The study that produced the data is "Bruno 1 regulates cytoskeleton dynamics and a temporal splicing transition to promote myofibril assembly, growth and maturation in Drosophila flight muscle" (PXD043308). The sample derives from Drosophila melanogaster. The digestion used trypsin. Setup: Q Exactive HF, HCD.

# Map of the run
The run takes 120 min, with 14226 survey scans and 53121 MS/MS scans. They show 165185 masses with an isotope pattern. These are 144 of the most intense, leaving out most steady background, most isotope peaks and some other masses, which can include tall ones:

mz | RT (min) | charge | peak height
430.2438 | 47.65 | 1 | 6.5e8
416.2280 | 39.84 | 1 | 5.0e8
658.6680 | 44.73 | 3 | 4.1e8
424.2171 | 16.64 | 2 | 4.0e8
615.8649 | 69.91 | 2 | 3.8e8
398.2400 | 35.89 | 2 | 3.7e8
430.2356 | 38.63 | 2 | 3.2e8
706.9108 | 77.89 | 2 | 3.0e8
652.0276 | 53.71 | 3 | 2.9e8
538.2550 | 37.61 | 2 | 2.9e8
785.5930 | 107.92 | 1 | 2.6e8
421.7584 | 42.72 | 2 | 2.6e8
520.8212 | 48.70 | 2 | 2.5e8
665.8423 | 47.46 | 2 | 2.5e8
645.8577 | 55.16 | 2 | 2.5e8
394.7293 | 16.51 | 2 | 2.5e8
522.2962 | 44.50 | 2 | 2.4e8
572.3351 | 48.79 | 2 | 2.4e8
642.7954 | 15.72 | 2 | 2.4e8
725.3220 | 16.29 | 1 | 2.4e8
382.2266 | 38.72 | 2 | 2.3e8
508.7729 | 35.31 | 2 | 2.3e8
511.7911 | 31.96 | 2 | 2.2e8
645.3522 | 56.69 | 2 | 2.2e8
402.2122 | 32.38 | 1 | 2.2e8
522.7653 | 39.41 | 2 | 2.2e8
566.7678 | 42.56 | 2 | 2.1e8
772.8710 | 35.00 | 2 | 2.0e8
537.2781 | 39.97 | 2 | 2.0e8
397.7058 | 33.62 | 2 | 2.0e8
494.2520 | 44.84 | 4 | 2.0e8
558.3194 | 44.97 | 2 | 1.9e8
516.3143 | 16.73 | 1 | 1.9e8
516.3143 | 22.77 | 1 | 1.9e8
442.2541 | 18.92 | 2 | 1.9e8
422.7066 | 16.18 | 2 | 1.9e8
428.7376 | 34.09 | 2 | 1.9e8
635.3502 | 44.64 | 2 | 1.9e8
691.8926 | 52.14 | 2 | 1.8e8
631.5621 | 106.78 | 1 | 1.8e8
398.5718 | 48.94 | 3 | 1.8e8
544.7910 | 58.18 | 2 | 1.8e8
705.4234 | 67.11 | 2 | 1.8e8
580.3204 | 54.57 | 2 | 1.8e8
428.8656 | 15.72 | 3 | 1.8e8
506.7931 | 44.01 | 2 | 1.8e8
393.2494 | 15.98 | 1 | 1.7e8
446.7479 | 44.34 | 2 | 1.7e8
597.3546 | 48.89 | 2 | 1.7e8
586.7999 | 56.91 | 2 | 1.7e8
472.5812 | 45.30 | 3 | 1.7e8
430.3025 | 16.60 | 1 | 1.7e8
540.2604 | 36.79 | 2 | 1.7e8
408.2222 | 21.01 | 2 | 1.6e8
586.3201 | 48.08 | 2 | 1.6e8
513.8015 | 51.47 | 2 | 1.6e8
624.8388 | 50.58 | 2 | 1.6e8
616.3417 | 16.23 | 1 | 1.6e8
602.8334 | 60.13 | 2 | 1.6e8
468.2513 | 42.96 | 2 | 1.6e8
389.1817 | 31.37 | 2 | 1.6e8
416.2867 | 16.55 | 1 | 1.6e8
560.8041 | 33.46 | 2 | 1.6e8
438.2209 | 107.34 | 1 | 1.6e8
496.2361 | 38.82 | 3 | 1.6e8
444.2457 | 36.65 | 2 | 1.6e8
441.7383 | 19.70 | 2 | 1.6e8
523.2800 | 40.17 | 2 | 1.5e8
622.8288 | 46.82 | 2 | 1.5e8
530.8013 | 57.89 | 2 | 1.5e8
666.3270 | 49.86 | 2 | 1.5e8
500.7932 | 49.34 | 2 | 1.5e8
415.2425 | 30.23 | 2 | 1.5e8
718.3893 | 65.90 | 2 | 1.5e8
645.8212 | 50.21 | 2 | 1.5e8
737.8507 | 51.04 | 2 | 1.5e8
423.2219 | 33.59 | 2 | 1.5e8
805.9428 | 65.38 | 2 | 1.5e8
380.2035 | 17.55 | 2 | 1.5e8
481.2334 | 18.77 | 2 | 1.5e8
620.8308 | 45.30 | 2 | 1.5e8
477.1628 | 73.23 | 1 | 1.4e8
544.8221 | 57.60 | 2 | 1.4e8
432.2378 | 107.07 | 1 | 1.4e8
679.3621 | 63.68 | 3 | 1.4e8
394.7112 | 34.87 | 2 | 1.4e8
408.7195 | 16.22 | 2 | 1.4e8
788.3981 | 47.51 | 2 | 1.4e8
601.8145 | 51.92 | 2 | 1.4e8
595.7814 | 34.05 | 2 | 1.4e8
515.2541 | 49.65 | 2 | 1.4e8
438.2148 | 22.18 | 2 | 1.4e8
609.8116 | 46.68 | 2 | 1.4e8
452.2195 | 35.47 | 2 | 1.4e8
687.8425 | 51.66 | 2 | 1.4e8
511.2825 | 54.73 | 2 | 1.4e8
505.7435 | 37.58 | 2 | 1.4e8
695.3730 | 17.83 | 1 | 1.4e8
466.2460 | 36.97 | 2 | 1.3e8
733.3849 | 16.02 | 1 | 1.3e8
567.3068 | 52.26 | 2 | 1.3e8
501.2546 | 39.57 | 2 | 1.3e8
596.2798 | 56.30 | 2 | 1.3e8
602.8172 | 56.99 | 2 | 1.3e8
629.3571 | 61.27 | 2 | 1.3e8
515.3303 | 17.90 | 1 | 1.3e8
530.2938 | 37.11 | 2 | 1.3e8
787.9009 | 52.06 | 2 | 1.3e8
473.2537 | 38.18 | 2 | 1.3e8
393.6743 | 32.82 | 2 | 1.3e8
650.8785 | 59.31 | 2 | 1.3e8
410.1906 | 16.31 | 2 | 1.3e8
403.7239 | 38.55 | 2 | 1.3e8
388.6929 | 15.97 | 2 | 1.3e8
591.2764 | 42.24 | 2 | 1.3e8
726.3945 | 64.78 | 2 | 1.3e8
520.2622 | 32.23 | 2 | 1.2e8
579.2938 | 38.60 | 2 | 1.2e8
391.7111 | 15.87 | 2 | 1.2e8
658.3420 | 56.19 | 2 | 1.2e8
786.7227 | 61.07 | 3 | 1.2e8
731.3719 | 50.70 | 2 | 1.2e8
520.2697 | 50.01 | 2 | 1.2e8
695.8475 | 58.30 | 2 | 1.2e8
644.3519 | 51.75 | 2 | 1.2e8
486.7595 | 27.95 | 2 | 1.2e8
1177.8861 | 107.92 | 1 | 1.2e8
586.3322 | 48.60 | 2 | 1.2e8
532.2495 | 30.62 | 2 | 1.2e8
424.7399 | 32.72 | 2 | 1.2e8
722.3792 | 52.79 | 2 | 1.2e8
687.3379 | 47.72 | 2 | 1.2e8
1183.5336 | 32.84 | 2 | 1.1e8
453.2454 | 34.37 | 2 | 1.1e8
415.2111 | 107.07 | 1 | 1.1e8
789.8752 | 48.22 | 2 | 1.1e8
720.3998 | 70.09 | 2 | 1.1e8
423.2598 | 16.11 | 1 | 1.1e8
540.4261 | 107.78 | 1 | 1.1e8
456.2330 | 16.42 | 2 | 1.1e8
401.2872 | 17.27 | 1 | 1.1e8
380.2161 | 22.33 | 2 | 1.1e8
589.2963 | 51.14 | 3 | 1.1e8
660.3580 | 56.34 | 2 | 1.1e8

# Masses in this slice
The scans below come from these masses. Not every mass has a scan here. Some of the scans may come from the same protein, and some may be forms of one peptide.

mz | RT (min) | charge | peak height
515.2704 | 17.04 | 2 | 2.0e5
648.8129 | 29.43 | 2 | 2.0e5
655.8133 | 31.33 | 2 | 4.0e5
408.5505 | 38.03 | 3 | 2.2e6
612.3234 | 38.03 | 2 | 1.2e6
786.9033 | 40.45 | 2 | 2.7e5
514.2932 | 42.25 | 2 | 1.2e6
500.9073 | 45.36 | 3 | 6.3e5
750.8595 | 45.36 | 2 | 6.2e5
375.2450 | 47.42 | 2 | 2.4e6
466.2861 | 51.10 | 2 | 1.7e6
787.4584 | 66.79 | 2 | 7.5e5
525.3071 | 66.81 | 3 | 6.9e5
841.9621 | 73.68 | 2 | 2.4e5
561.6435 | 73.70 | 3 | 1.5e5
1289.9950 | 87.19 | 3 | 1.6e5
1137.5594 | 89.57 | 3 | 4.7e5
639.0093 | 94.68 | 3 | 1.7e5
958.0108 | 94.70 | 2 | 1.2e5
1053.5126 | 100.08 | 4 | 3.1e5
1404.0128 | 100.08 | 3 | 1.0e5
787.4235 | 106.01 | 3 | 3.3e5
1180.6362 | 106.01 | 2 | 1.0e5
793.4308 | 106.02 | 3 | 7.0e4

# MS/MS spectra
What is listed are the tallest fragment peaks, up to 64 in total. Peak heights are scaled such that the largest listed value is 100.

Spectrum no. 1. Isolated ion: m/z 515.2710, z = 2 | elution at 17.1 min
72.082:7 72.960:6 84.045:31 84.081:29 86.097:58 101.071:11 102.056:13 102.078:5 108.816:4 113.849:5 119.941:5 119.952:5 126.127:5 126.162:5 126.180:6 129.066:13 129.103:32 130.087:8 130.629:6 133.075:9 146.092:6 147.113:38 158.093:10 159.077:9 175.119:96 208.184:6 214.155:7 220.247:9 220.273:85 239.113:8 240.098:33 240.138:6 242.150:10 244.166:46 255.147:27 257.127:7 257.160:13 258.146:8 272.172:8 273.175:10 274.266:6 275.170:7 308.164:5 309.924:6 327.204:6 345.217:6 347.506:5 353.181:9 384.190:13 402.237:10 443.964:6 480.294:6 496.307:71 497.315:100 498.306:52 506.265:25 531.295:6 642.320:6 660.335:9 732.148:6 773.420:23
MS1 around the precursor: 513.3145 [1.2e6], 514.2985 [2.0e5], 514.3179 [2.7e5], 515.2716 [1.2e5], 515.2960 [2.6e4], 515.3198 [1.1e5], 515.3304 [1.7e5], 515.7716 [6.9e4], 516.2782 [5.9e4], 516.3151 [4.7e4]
Suggested sequence: QQLEQQQK (0.99)
Protein: Bruchpilot, isoform N (brp, A0ACD4DAP6)
Fragment annotation: [(86.097, "imm L/I"), (147.113, "y1"), (240.098, "b2-NH3"), (129.103, "y1-H2O"), (84.045, "imm E-H2O"), (84.081, "imm K-NH3"), (506.265, "precursor-H2O 2+"), (773.420, "y6"), (102.056, "imm E"), (101.071, "a1"), (660.335, "y5"), (353.181, "b3-NH3"), (258.146, "y2-NH3"), (130.087, "y1-NH3"), (239.113, "b2-H2O"), (257.127, "b2"), (275.170, "y2"), (531.295, "y4"), (642.320, "y5-H2O")]

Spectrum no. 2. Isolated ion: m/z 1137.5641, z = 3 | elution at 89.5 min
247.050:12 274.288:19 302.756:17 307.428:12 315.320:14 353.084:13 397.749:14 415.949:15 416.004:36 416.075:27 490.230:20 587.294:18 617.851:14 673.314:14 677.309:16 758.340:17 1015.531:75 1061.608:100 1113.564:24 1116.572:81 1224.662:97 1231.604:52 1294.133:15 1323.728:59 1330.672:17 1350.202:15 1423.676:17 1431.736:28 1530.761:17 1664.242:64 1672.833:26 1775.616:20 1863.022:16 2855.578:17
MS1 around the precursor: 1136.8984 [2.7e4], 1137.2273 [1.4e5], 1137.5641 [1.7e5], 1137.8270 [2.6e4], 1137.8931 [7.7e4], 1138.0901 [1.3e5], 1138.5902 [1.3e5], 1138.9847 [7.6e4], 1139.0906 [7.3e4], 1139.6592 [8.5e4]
Suggested sequence: DGIDYFIDIMPALHNYVTVDTPAFLSNPNR isolated at M+2 (0.90)
Protein: GH01576p (msk, Q86NK4)
Fragment annotation: [(1116.572, "y10"), (1015.531, "y9"), (1231.604, "y11"), (1431.736, "y13"), (1113.564, "y20 2+"), (587.294, "y5"), (1530.761, "y14"), (1330.672, "y12")]

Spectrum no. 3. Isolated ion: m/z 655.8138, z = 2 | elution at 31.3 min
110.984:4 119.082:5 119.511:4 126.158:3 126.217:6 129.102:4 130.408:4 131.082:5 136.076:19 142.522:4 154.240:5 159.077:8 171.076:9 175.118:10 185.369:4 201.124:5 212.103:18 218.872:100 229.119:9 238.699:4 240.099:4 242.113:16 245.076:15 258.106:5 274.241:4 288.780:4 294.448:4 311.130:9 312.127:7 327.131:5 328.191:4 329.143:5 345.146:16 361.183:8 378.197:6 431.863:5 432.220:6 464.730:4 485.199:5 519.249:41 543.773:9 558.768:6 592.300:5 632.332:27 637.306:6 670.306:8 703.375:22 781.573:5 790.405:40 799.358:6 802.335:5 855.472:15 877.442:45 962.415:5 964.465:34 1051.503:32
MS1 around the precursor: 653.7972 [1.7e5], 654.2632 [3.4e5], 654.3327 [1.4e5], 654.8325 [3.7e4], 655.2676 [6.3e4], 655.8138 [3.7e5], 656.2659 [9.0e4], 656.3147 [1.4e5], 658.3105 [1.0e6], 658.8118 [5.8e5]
Suggested sequence: ASTSSSSALSAGER (0.99)
Protein: Bruchpilot, isoform N (brp, A0ACD4DAP6)
Fragment annotation: [(877.442, "y9"), (519.249, "y5"), (790.405, "y8"), (964.465, "y10"), (1051.503, "y11"), (632.332, "y6"), (703.375, "y7"), (242.113, "b3-H2O"), (175.118, "y1"), (361.183, "y3"), (159.077, "b2"), (432.220, "y4"), (329.143, "b4-H2O"), (258.106, "internal AGE"), (131.082, "a2"), (201.124, "internal LS"), (240.099, "internal AGE-H2O")]

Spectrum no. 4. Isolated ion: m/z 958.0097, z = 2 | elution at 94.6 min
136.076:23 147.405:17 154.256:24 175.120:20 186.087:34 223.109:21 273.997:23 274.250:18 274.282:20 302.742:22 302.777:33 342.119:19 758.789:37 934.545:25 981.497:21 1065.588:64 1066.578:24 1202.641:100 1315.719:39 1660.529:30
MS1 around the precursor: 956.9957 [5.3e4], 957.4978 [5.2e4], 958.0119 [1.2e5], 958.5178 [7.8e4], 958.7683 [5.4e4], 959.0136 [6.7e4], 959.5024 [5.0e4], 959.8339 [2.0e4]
Suggested sequence: GQIDSVIHMFVELALSR (0.90)
Protein: GH01576p (msk, Q86NK4)
Fragment annotation: [(1202.641, "y10"), (1065.588, "y9"), (1315.719, "y11"), (186.087, "b2"), (934.545, "y8"), (981.497, "b9"), (175.120, "y1")]

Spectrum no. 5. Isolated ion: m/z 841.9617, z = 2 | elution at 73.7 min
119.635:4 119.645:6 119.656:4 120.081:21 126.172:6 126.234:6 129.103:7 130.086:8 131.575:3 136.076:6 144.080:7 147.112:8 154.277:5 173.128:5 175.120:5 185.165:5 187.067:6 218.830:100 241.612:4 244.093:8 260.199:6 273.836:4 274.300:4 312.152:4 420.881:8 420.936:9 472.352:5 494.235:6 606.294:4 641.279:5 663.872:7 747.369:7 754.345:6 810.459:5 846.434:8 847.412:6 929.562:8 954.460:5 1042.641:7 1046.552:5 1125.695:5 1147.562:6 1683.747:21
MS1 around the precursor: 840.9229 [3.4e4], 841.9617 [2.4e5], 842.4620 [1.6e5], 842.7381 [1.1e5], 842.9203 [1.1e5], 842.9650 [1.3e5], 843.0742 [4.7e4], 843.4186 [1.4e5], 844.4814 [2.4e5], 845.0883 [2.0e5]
Suggested sequence: DGALHM[Oxidation]IGTLADVLLK (0.99)
Protein: GH01576p (msk, Q86NK4)
Fragment annotation: [(147.112, "y1"), (130.086, "y1-NH3"), (244.093, "b3"), (929.562, "y9"), (1042.641, "y10"), (663.872, "y12 2+"), (129.103, "y1-H2O"), (494.235, "b5"), (260.199, "y2"), (754.345, "b7"), (472.352, "y4"), (641.279, "b6"), (606.294, "b12 2+")]

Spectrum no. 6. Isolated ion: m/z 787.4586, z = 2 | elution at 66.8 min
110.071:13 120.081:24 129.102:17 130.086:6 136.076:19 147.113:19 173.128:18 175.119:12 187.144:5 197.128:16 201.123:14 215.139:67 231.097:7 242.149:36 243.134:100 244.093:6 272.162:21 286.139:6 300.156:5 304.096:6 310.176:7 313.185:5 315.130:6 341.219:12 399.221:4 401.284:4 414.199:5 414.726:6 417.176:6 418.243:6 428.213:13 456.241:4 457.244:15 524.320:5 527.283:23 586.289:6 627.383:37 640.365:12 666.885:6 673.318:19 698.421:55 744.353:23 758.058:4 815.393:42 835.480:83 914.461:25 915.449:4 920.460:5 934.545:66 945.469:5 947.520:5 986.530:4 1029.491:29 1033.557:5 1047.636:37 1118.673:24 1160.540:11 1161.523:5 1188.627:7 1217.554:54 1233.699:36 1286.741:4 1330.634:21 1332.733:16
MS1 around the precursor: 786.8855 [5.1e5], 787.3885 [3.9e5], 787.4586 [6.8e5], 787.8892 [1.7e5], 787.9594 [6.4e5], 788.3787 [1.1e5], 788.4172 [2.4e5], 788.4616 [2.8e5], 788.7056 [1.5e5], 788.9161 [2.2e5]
Suggested sequence: GAIVDAIVHAPELIR (0.99)
Protein: GH01576p (msk, Q86NK4)
Fragment annotation: [(835.480, "y7"), (934.545, "y8"), (698.421, "y6"), (1047.636, "y9"), (627.383, "y5"), (1233.699, "y11"), (242.149, "b3"), (1118.673, "y10"), (527.283, "b6"), (110.071, "imm H"), (640.365, "b7"), (175.119, "y1"), (341.219, "b4"), (286.139, "internal VDA"), (418.243, "y7 2+"), (666.885, "y12 2+"), (300.156, "internal DAI"), (524.320, "y9 2+"), (947.520, "b10"), (401.284, "y3"), (399.221, "internal AIVD"), (456.241, "b5")]
Another precursor seems to contribute: IEIGMDVAASEFYK, charge 2, m/z 786.89; its peaks: y1 147.113, b2 243.134, y2 310.176, y3 457.244, y4 586.289, y5 673.318, y6 744.353, y7 815.393, y8 914.461, y9 1029.491, y11 1217.554, y12 1330.634

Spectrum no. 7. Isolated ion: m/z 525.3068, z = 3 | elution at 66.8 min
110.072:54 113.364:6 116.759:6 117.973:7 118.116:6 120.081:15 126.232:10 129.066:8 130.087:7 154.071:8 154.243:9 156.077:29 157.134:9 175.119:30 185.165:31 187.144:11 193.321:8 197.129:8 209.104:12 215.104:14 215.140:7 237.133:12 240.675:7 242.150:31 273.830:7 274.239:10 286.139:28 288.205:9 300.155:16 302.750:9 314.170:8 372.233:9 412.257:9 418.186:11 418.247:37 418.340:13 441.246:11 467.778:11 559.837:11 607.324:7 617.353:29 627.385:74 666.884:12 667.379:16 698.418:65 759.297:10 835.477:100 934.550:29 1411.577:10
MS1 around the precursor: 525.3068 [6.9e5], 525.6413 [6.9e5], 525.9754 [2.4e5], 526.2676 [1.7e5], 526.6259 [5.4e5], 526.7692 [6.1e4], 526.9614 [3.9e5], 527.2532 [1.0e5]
Same neutral mass as scan 6, at another charge and at about the same time. Recurring here: scan 6's b3, y1, y5, y6, y7, y7 2+, y8 and y12 2+.
Suggested sequence: GAIVDAIVHAPELIR (0.99)
Protein: GH01576p (msk, Q86NK4)
Fragment annotation: [(835.477, "y7"), (627.385, "y5"), (698.418, "y6"), (110.072, "imm H"), (418.247, "y7 2+"), (242.150, "b3"), (175.119, "y1"), (617.353, "y11 2+"), (934.550, "y8"), (286.139, "internal VDA"), (300.155, "internal DAI"), (215.104, "internal VD"), (209.104, "internal HA"), (666.884, "y12 2+"), (237.133, "internal VH"), (559.837, "y10 2+"), (467.778, "y8 2+"), (288.205, "y2"), (129.066, "b2")]

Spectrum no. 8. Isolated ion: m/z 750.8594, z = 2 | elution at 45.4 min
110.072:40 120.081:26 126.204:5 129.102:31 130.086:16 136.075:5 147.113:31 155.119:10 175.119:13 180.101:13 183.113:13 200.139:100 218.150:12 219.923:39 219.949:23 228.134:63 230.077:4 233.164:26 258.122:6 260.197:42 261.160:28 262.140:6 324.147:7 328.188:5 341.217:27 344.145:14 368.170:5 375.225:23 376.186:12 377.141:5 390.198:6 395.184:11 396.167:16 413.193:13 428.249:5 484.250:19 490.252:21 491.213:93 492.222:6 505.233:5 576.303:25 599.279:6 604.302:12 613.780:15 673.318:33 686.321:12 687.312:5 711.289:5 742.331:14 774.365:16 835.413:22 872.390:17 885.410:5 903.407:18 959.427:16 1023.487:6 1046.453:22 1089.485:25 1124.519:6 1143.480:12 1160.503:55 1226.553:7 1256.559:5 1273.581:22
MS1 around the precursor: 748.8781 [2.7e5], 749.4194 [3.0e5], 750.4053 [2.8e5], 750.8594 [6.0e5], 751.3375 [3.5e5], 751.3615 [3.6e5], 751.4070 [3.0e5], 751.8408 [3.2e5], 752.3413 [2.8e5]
Suggested sequence: NLINSSWSDHEAK (0.99)
Protein: GH01576p (msk, Q86NK4)
Fragment annotation: [(200.139, "a2"), (228.134, "b2"), (1160.503, "y10"), (110.072, "imm H"), (147.113, "y1"), (129.102, "y1-H2O"), (341.217, "b3"), (1273.581, "y11"), (1046.453, "y9"), (484.250, "y4"), (872.390, "y7"), (959.427, "y8"), (130.086, "y1-NH3"), (1143.480, "y10-NH3"), (218.150, "y2"), (599.279, "y5"), (1256.559, "y11-NH3"), (428.249, "internal LINS"), (885.410, "b8-NH3")]

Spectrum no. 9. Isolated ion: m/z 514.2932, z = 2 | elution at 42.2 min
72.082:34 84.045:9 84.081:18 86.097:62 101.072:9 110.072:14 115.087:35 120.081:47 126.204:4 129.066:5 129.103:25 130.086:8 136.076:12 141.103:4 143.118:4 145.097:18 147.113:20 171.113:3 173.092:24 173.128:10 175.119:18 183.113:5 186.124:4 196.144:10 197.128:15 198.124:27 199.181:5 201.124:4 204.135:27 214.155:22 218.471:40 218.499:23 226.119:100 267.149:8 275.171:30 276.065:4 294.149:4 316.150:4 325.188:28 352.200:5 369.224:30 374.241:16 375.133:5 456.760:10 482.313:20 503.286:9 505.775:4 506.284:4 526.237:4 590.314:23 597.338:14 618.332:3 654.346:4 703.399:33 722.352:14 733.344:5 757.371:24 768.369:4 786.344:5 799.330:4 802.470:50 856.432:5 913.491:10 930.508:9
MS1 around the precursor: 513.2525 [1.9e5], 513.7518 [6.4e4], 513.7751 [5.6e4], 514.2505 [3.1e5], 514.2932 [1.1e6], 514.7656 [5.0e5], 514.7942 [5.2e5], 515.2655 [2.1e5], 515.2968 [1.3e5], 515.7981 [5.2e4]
Suggested sequence: PQVLSEVAGK (0.99)
Protein: GH01576p (msk, Q86NK4)
Fragment annotation: [(226.119, "b2"), (86.097, "imm L/I"), (802.470, "y8"), (72.082, "imm V"), (703.399, "y7"), (275.171, "y3"), (325.188, "b3"), (198.124, "a2"), (204.135, "y2"), (129.103, "y1-H2O"), (590.314, "y6"), (147.113, "y1"), (84.081, "imm K-NH3"), (374.241, "y4"), (173.128, "internal LS-CO"), (913.491, "y9-NH3"), (456.760, "y9-H2O 2+"), (101.072, "imm Q"), (503.286, "y5"), (84.045, "imm E-H2O"), (130.086, "y1-NH3"), (352.200, "y7 2+"), (129.066, "internal AG"), (183.113, "internal LS-H2O"), (186.124, "y2-H2O"), (201.124, "internal LS"), (143.118, "internal VA-CO"), (316.150, "internal SEV"), (505.775, "precursor-NH3 2+"), (654.346, "b6"), (171.113, "internal VA")]

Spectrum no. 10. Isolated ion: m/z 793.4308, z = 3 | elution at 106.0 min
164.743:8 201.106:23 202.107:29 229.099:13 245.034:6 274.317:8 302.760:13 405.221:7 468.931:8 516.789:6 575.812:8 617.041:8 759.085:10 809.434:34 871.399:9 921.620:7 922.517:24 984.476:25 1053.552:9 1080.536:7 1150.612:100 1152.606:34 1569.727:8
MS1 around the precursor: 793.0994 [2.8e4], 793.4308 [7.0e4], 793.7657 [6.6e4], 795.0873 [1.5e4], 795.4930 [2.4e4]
Suggested sequence: TPLNEAM[Oxidation]NLLLPMIYQLMVR isolated at M+2 (0.85)
Protein: GH01576p (msk, Q86NK4)
Fragment annotation: [(1150.612, "y9"), (809.434, "y6"), (922.517, "y7"), (201.106, "internal PM-CO"), (229.099, "internal PM"), (1053.552, "y8"), (575.812, "y9 2+"), (405.221, "y3")]

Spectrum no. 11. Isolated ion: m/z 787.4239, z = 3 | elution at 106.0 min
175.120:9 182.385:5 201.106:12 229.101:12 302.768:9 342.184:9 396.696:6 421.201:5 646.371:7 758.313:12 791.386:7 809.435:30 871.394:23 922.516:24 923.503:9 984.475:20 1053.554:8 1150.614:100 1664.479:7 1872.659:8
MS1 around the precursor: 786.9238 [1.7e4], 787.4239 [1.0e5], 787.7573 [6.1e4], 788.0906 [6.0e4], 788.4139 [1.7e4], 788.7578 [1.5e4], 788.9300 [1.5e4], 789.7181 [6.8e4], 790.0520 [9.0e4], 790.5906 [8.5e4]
Suggested sequence: TPLNEAMNLLLPMIYQLMVR (0.90)
Protein: GH01576p (msk, Q86NK4)
Fragment annotation: [(1150.614, "y9"), (809.435, "y6"), (922.516, "y7"), (871.394, "b8"), (984.475, "b9"), (229.101, "internal PM"), (201.106, "internal PM-CO"), (175.120, "y1"), (342.184, "internal LPM"), (1053.554, "y8"), (646.371, "y5")]

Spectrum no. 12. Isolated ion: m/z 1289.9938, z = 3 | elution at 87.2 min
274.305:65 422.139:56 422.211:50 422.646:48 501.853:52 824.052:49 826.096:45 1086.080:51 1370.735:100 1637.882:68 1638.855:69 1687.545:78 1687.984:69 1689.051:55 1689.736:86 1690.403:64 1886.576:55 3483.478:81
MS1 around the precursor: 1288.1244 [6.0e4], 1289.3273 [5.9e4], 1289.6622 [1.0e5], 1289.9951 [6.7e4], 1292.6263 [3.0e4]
Suggested sequence: unidentified

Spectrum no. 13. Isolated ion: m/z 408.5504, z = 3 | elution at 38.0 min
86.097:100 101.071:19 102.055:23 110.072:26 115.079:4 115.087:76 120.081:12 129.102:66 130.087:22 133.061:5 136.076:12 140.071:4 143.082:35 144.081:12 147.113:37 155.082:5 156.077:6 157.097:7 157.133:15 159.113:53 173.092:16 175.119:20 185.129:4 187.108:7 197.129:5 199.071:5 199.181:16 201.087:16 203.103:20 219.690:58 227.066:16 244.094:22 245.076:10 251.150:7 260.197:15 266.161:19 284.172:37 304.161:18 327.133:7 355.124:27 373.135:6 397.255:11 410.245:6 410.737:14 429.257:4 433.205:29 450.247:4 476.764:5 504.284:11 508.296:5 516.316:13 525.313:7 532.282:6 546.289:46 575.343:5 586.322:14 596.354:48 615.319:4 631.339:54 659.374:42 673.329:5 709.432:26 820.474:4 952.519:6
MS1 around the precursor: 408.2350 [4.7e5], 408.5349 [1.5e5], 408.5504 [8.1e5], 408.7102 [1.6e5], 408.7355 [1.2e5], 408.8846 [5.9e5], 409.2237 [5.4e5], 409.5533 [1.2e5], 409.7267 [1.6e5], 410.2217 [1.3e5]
Suggested sequence: AAEDQLAQIHK (0.99)
Protein: GH01576p (msk, Q86NK4)
Fragment annotation: [(86.097, "imm L/I"), (115.087, "a2"), (129.102, "y1-H2O"), (596.354, "y5"), (147.113, "y1"), (284.172, "y2"), (143.082, "b2"), (355.124, "internal EDQ-H2O"), (110.072, "imm H"), (709.432, "y6"), (102.055, "imm E"), (130.087, "y1-NH3"), (101.071, "imm Q"), (266.161, "y2-H2O"), (410.737, "y7-NH3 2+"), (397.255, "y3"), (525.313, "y4"), (952.519, "y8"), (532.282, "y9-H2O 2+"), (373.135, "internal EDQ"), (476.764, "y8 2+"), (450.247, "internal AQIH"), (820.474, "y7-NH3")]

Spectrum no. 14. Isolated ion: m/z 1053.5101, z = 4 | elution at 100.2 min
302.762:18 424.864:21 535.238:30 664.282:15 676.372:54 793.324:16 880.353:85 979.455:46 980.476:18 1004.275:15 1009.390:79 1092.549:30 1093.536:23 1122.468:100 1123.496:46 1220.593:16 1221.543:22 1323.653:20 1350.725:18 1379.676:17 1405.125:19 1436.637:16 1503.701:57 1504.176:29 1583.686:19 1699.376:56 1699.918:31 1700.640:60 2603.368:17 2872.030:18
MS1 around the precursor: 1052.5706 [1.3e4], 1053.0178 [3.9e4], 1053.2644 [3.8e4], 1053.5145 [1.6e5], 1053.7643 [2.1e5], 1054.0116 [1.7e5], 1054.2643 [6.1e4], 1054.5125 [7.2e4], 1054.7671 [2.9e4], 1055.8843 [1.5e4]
Suggested sequence: IVC[Carbamidomethyl]TFTEQLLPVATEIC[Carbamidomethyl]QHLATTFSQVLESEEGSDEK isolated at M+1 (0.45); or IVC[Carbamidomethyl]TFTEQLLPVATEIC[Carbamidomethyl]Q[Deamidated]HLATTFSQVLESEEGSDEK (0.40)
Deamidation and a 13C precursor both add about 1 Da.
Protein: GH01576p (msk, Q86NK4)
Fragment annotation (first sequence): [(1122.468, "y10"), (880.353, "y8"), (1009.390, "y9"), (979.455, "b8"), (1092.549, "b9"), (535.238, "y5"), (1221.543, "y11"), (1583.686, "y14"), (1405.125, "y25 2+"), (1436.637, "y13"), (793.324, "y7"), (664.282, "y6")]

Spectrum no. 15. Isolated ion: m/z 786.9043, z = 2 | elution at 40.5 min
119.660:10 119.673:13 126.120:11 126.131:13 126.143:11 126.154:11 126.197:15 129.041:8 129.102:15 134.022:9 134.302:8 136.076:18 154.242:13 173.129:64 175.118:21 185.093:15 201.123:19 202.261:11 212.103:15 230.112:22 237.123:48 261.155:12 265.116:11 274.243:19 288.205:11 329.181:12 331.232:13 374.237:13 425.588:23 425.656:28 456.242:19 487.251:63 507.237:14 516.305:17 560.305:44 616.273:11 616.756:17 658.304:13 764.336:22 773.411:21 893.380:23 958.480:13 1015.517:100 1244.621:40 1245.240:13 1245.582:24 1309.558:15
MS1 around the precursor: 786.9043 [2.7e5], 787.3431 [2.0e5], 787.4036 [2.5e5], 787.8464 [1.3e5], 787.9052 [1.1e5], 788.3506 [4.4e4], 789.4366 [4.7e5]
Suggested sequence: SLQTQGGGAAAAGELNK (0.99)
Protein: Bruchpilot, isoform N (brp, A0ACD4DAP6)
Fragment annotation: [(1015.517, "y12"), (173.129, "a2"), (560.305, "y5"), (1244.621, "y14"), (773.411, "y8"), (201.123, "b2"), (129.102, "y1-H2O"), (374.237, "y3"), (329.181, "b3"), (261.155, "y2")]

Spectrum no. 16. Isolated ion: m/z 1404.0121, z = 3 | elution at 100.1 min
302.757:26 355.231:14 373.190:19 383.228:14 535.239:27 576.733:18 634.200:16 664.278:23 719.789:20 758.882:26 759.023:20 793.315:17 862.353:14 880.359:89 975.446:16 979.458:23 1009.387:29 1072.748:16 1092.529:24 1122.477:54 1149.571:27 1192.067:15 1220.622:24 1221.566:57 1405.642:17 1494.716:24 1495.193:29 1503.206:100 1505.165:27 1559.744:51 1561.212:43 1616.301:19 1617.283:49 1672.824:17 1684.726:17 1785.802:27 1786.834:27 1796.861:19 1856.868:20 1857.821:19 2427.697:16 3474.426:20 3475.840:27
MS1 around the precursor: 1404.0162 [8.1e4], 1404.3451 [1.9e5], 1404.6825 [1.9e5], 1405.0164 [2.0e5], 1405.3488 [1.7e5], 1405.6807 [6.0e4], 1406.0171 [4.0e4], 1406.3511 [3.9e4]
Suggested sequence: IVC[Carbamidomethyl]TFTEQLLPVATEIC[Carbamidomethyl]QHLATTFSQVLESEEGSDEK (0.90)
Protein: GH01576p (msk, Q86NK4)
Fragment annotation: [(1503.206, "y27 2+"), (880.359, "y8"), (1221.566, "y11"), (1122.477, "y10"), (1559.744, "y28 2+"), (1009.387, "y9"), (535.239, "y5"), (1786.834, "y32-NH3 2+"), (1785.802, "y16"), (1092.529, "b9"), (1494.716, "y27-NH3 2+"), (664.278, "y6"), (979.458, "b8"), (1856.868, "y17"), (1616.301, "y29 2+"), (373.190, "b3"), (793.315, "y7"), (1684.726, "y15"), (355.231, "internal QLL"), (862.353, "y8-H2O")]

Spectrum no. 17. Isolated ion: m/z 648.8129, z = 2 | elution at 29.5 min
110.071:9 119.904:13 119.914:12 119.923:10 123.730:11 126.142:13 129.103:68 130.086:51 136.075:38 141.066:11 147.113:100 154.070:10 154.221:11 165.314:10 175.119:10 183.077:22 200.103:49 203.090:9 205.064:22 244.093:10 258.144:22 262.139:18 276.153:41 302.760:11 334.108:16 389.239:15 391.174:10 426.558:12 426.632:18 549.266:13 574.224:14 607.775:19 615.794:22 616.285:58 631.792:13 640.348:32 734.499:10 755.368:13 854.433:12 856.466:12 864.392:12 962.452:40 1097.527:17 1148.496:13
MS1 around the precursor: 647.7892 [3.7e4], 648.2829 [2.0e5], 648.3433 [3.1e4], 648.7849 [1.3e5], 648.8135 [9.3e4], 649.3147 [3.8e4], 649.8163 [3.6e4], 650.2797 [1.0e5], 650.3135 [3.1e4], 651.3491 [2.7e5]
Suggested sequence: AQNEVDHLQDK (0.99)
Protein: Bruchpilot, isoform N (brp, A0ACD4DAP6)
Fragment annotation: [(147.113, "y1"), (129.103, "y1-H2O"), (130.086, "y1-NH3"), (200.103, "b2"), (640.348, "y5"), (183.077, "b2-NH3"), (262.139, "y2"), (1097.527, "y9"), (755.368, "y6"), (549.266, "y9 2+"), (854.433, "y7"), (110.071, "imm H")]

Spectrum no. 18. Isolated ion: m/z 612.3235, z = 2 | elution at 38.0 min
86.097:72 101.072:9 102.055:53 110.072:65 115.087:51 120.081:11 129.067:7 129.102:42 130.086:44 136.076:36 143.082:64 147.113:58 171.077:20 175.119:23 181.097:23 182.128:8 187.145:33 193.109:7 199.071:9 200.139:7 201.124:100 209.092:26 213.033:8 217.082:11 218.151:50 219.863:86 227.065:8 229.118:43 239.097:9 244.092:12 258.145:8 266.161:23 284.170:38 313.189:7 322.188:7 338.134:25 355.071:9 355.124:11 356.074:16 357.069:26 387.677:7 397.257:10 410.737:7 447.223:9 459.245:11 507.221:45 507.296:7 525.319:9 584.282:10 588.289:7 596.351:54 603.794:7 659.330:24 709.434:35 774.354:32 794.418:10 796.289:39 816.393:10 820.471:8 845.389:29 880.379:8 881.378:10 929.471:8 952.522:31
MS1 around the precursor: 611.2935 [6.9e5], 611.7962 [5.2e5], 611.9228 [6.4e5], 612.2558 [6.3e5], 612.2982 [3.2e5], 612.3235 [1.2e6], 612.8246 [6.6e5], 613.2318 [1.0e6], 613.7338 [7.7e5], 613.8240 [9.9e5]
Same neutral mass as scan 13, in a different charge state and at about the same time. Recurring here: scan 13's b2, y1, y2, y3, y4, y5, y6 and y8.
Suggested sequence: AAEDQLAQIHK (0.99)
Protein: GH01576p (msk, Q86NK4)
Fragment annotation: [(86.097, "imm L/I"), (110.072, "imm H"), (143.082, "b2"), (147.113, "y1"), (596.351, "y5"), (102.055, "imm E"), (115.087, "a2"), (130.086, "y1-NH3"), (129.102, "y1-H2O"), (284.170, "y2"), (709.434, "y6"), (952.522, "y8"), (266.161, "y2-H2O"), (397.257, "y3"), (101.072, "imm Q"), (525.319, "y4"), (820.471, "y7-NH3"), (410.737, "y7-NH3 2+"), (313.189, "internal QLA")]
Another precursor seems to contribute: EPESSTDNEADAEHFR, charge 3, m/z 611.92; its peaks: y1 175.119, y2 322.188, y3 459.245, y4 588.289, y5 659.330, y6 774.354, y7 845.389

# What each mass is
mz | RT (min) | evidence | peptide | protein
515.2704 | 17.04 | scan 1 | QQLEQQQK | brp
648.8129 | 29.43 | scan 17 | AQNEVDHLQDK | brp
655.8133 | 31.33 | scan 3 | ASTSSSSALSAGER | brp
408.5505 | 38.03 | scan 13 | AAEDQLAQIHK | msk
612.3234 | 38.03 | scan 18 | AAEDQLAQIHK | msk
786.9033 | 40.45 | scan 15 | SLQTQGGGAAAAGELNK | brp
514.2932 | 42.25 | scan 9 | PQVLSEVAGK | msk
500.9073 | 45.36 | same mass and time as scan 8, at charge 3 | NLINSSWSDHEAK | msk
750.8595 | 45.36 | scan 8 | NLINSSWSDHEAK | msk
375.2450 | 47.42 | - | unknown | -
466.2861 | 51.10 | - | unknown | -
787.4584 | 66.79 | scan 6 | GAIVDAIVHAPELIR | msk
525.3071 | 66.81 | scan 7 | GAIVDAIVHAPELIR | msk
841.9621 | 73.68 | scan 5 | DGALHM[Oxidation]IGTLADVLLK | msk
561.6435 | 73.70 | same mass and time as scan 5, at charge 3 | DGALHM[Oxidation]IGTLADVLLK | msk
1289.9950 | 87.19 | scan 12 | unknown | -
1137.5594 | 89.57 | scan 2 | DGIDYFIDIMPALHNYVTVDTPAFLSNPNR isolated at M+2 | msk
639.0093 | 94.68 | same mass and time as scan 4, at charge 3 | GQIDSVIHMFVELALSR | msk
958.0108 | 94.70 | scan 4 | GQIDSVIHMFVELALSR | msk
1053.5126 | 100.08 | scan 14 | IVC[Carbamidomethyl]TFTEQLLPVATEIC[Carbamidomethyl]QHLATTFSQVLESEEGSDEK isolated at M+1 (uncertain) | msk
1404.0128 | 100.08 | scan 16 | IVC[Carbamidomethyl]TFTEQLLPVATEIC[Carbamidomethyl]QHLATTFSQVLESEEGSDEK | msk
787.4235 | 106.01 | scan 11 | TPLNEAMNLLLPMIYQLMVR | msk
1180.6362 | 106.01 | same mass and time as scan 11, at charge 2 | TPLNEAMNLLLPMIYQLMVR | msk
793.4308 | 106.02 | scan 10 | TPLNEAM[Oxidation]NLLLPMIYQLMVR isolated at M+2 | msk

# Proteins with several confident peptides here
- Scans 1, 3, 15 and 17: 4 peptides of Bruchpilot, isoform N (brp, A0ACD4DAP6). These scans cover residues 1211-1221, 1680-1693, 2068-2075 and 2139-2155 of its 2243 residues.
- Scans 2, 4, 5, 6, 7, 8, 9, 10, 11, 13, 14, 16 and 18: 9 peptides of GH01576p (msk, Q86NK4). These scans cover residues 23-33, 64-76, 95-109, 170-189, 432-447, 567-603, 684-713, 750-766 and 849-858 of its 1049 residues.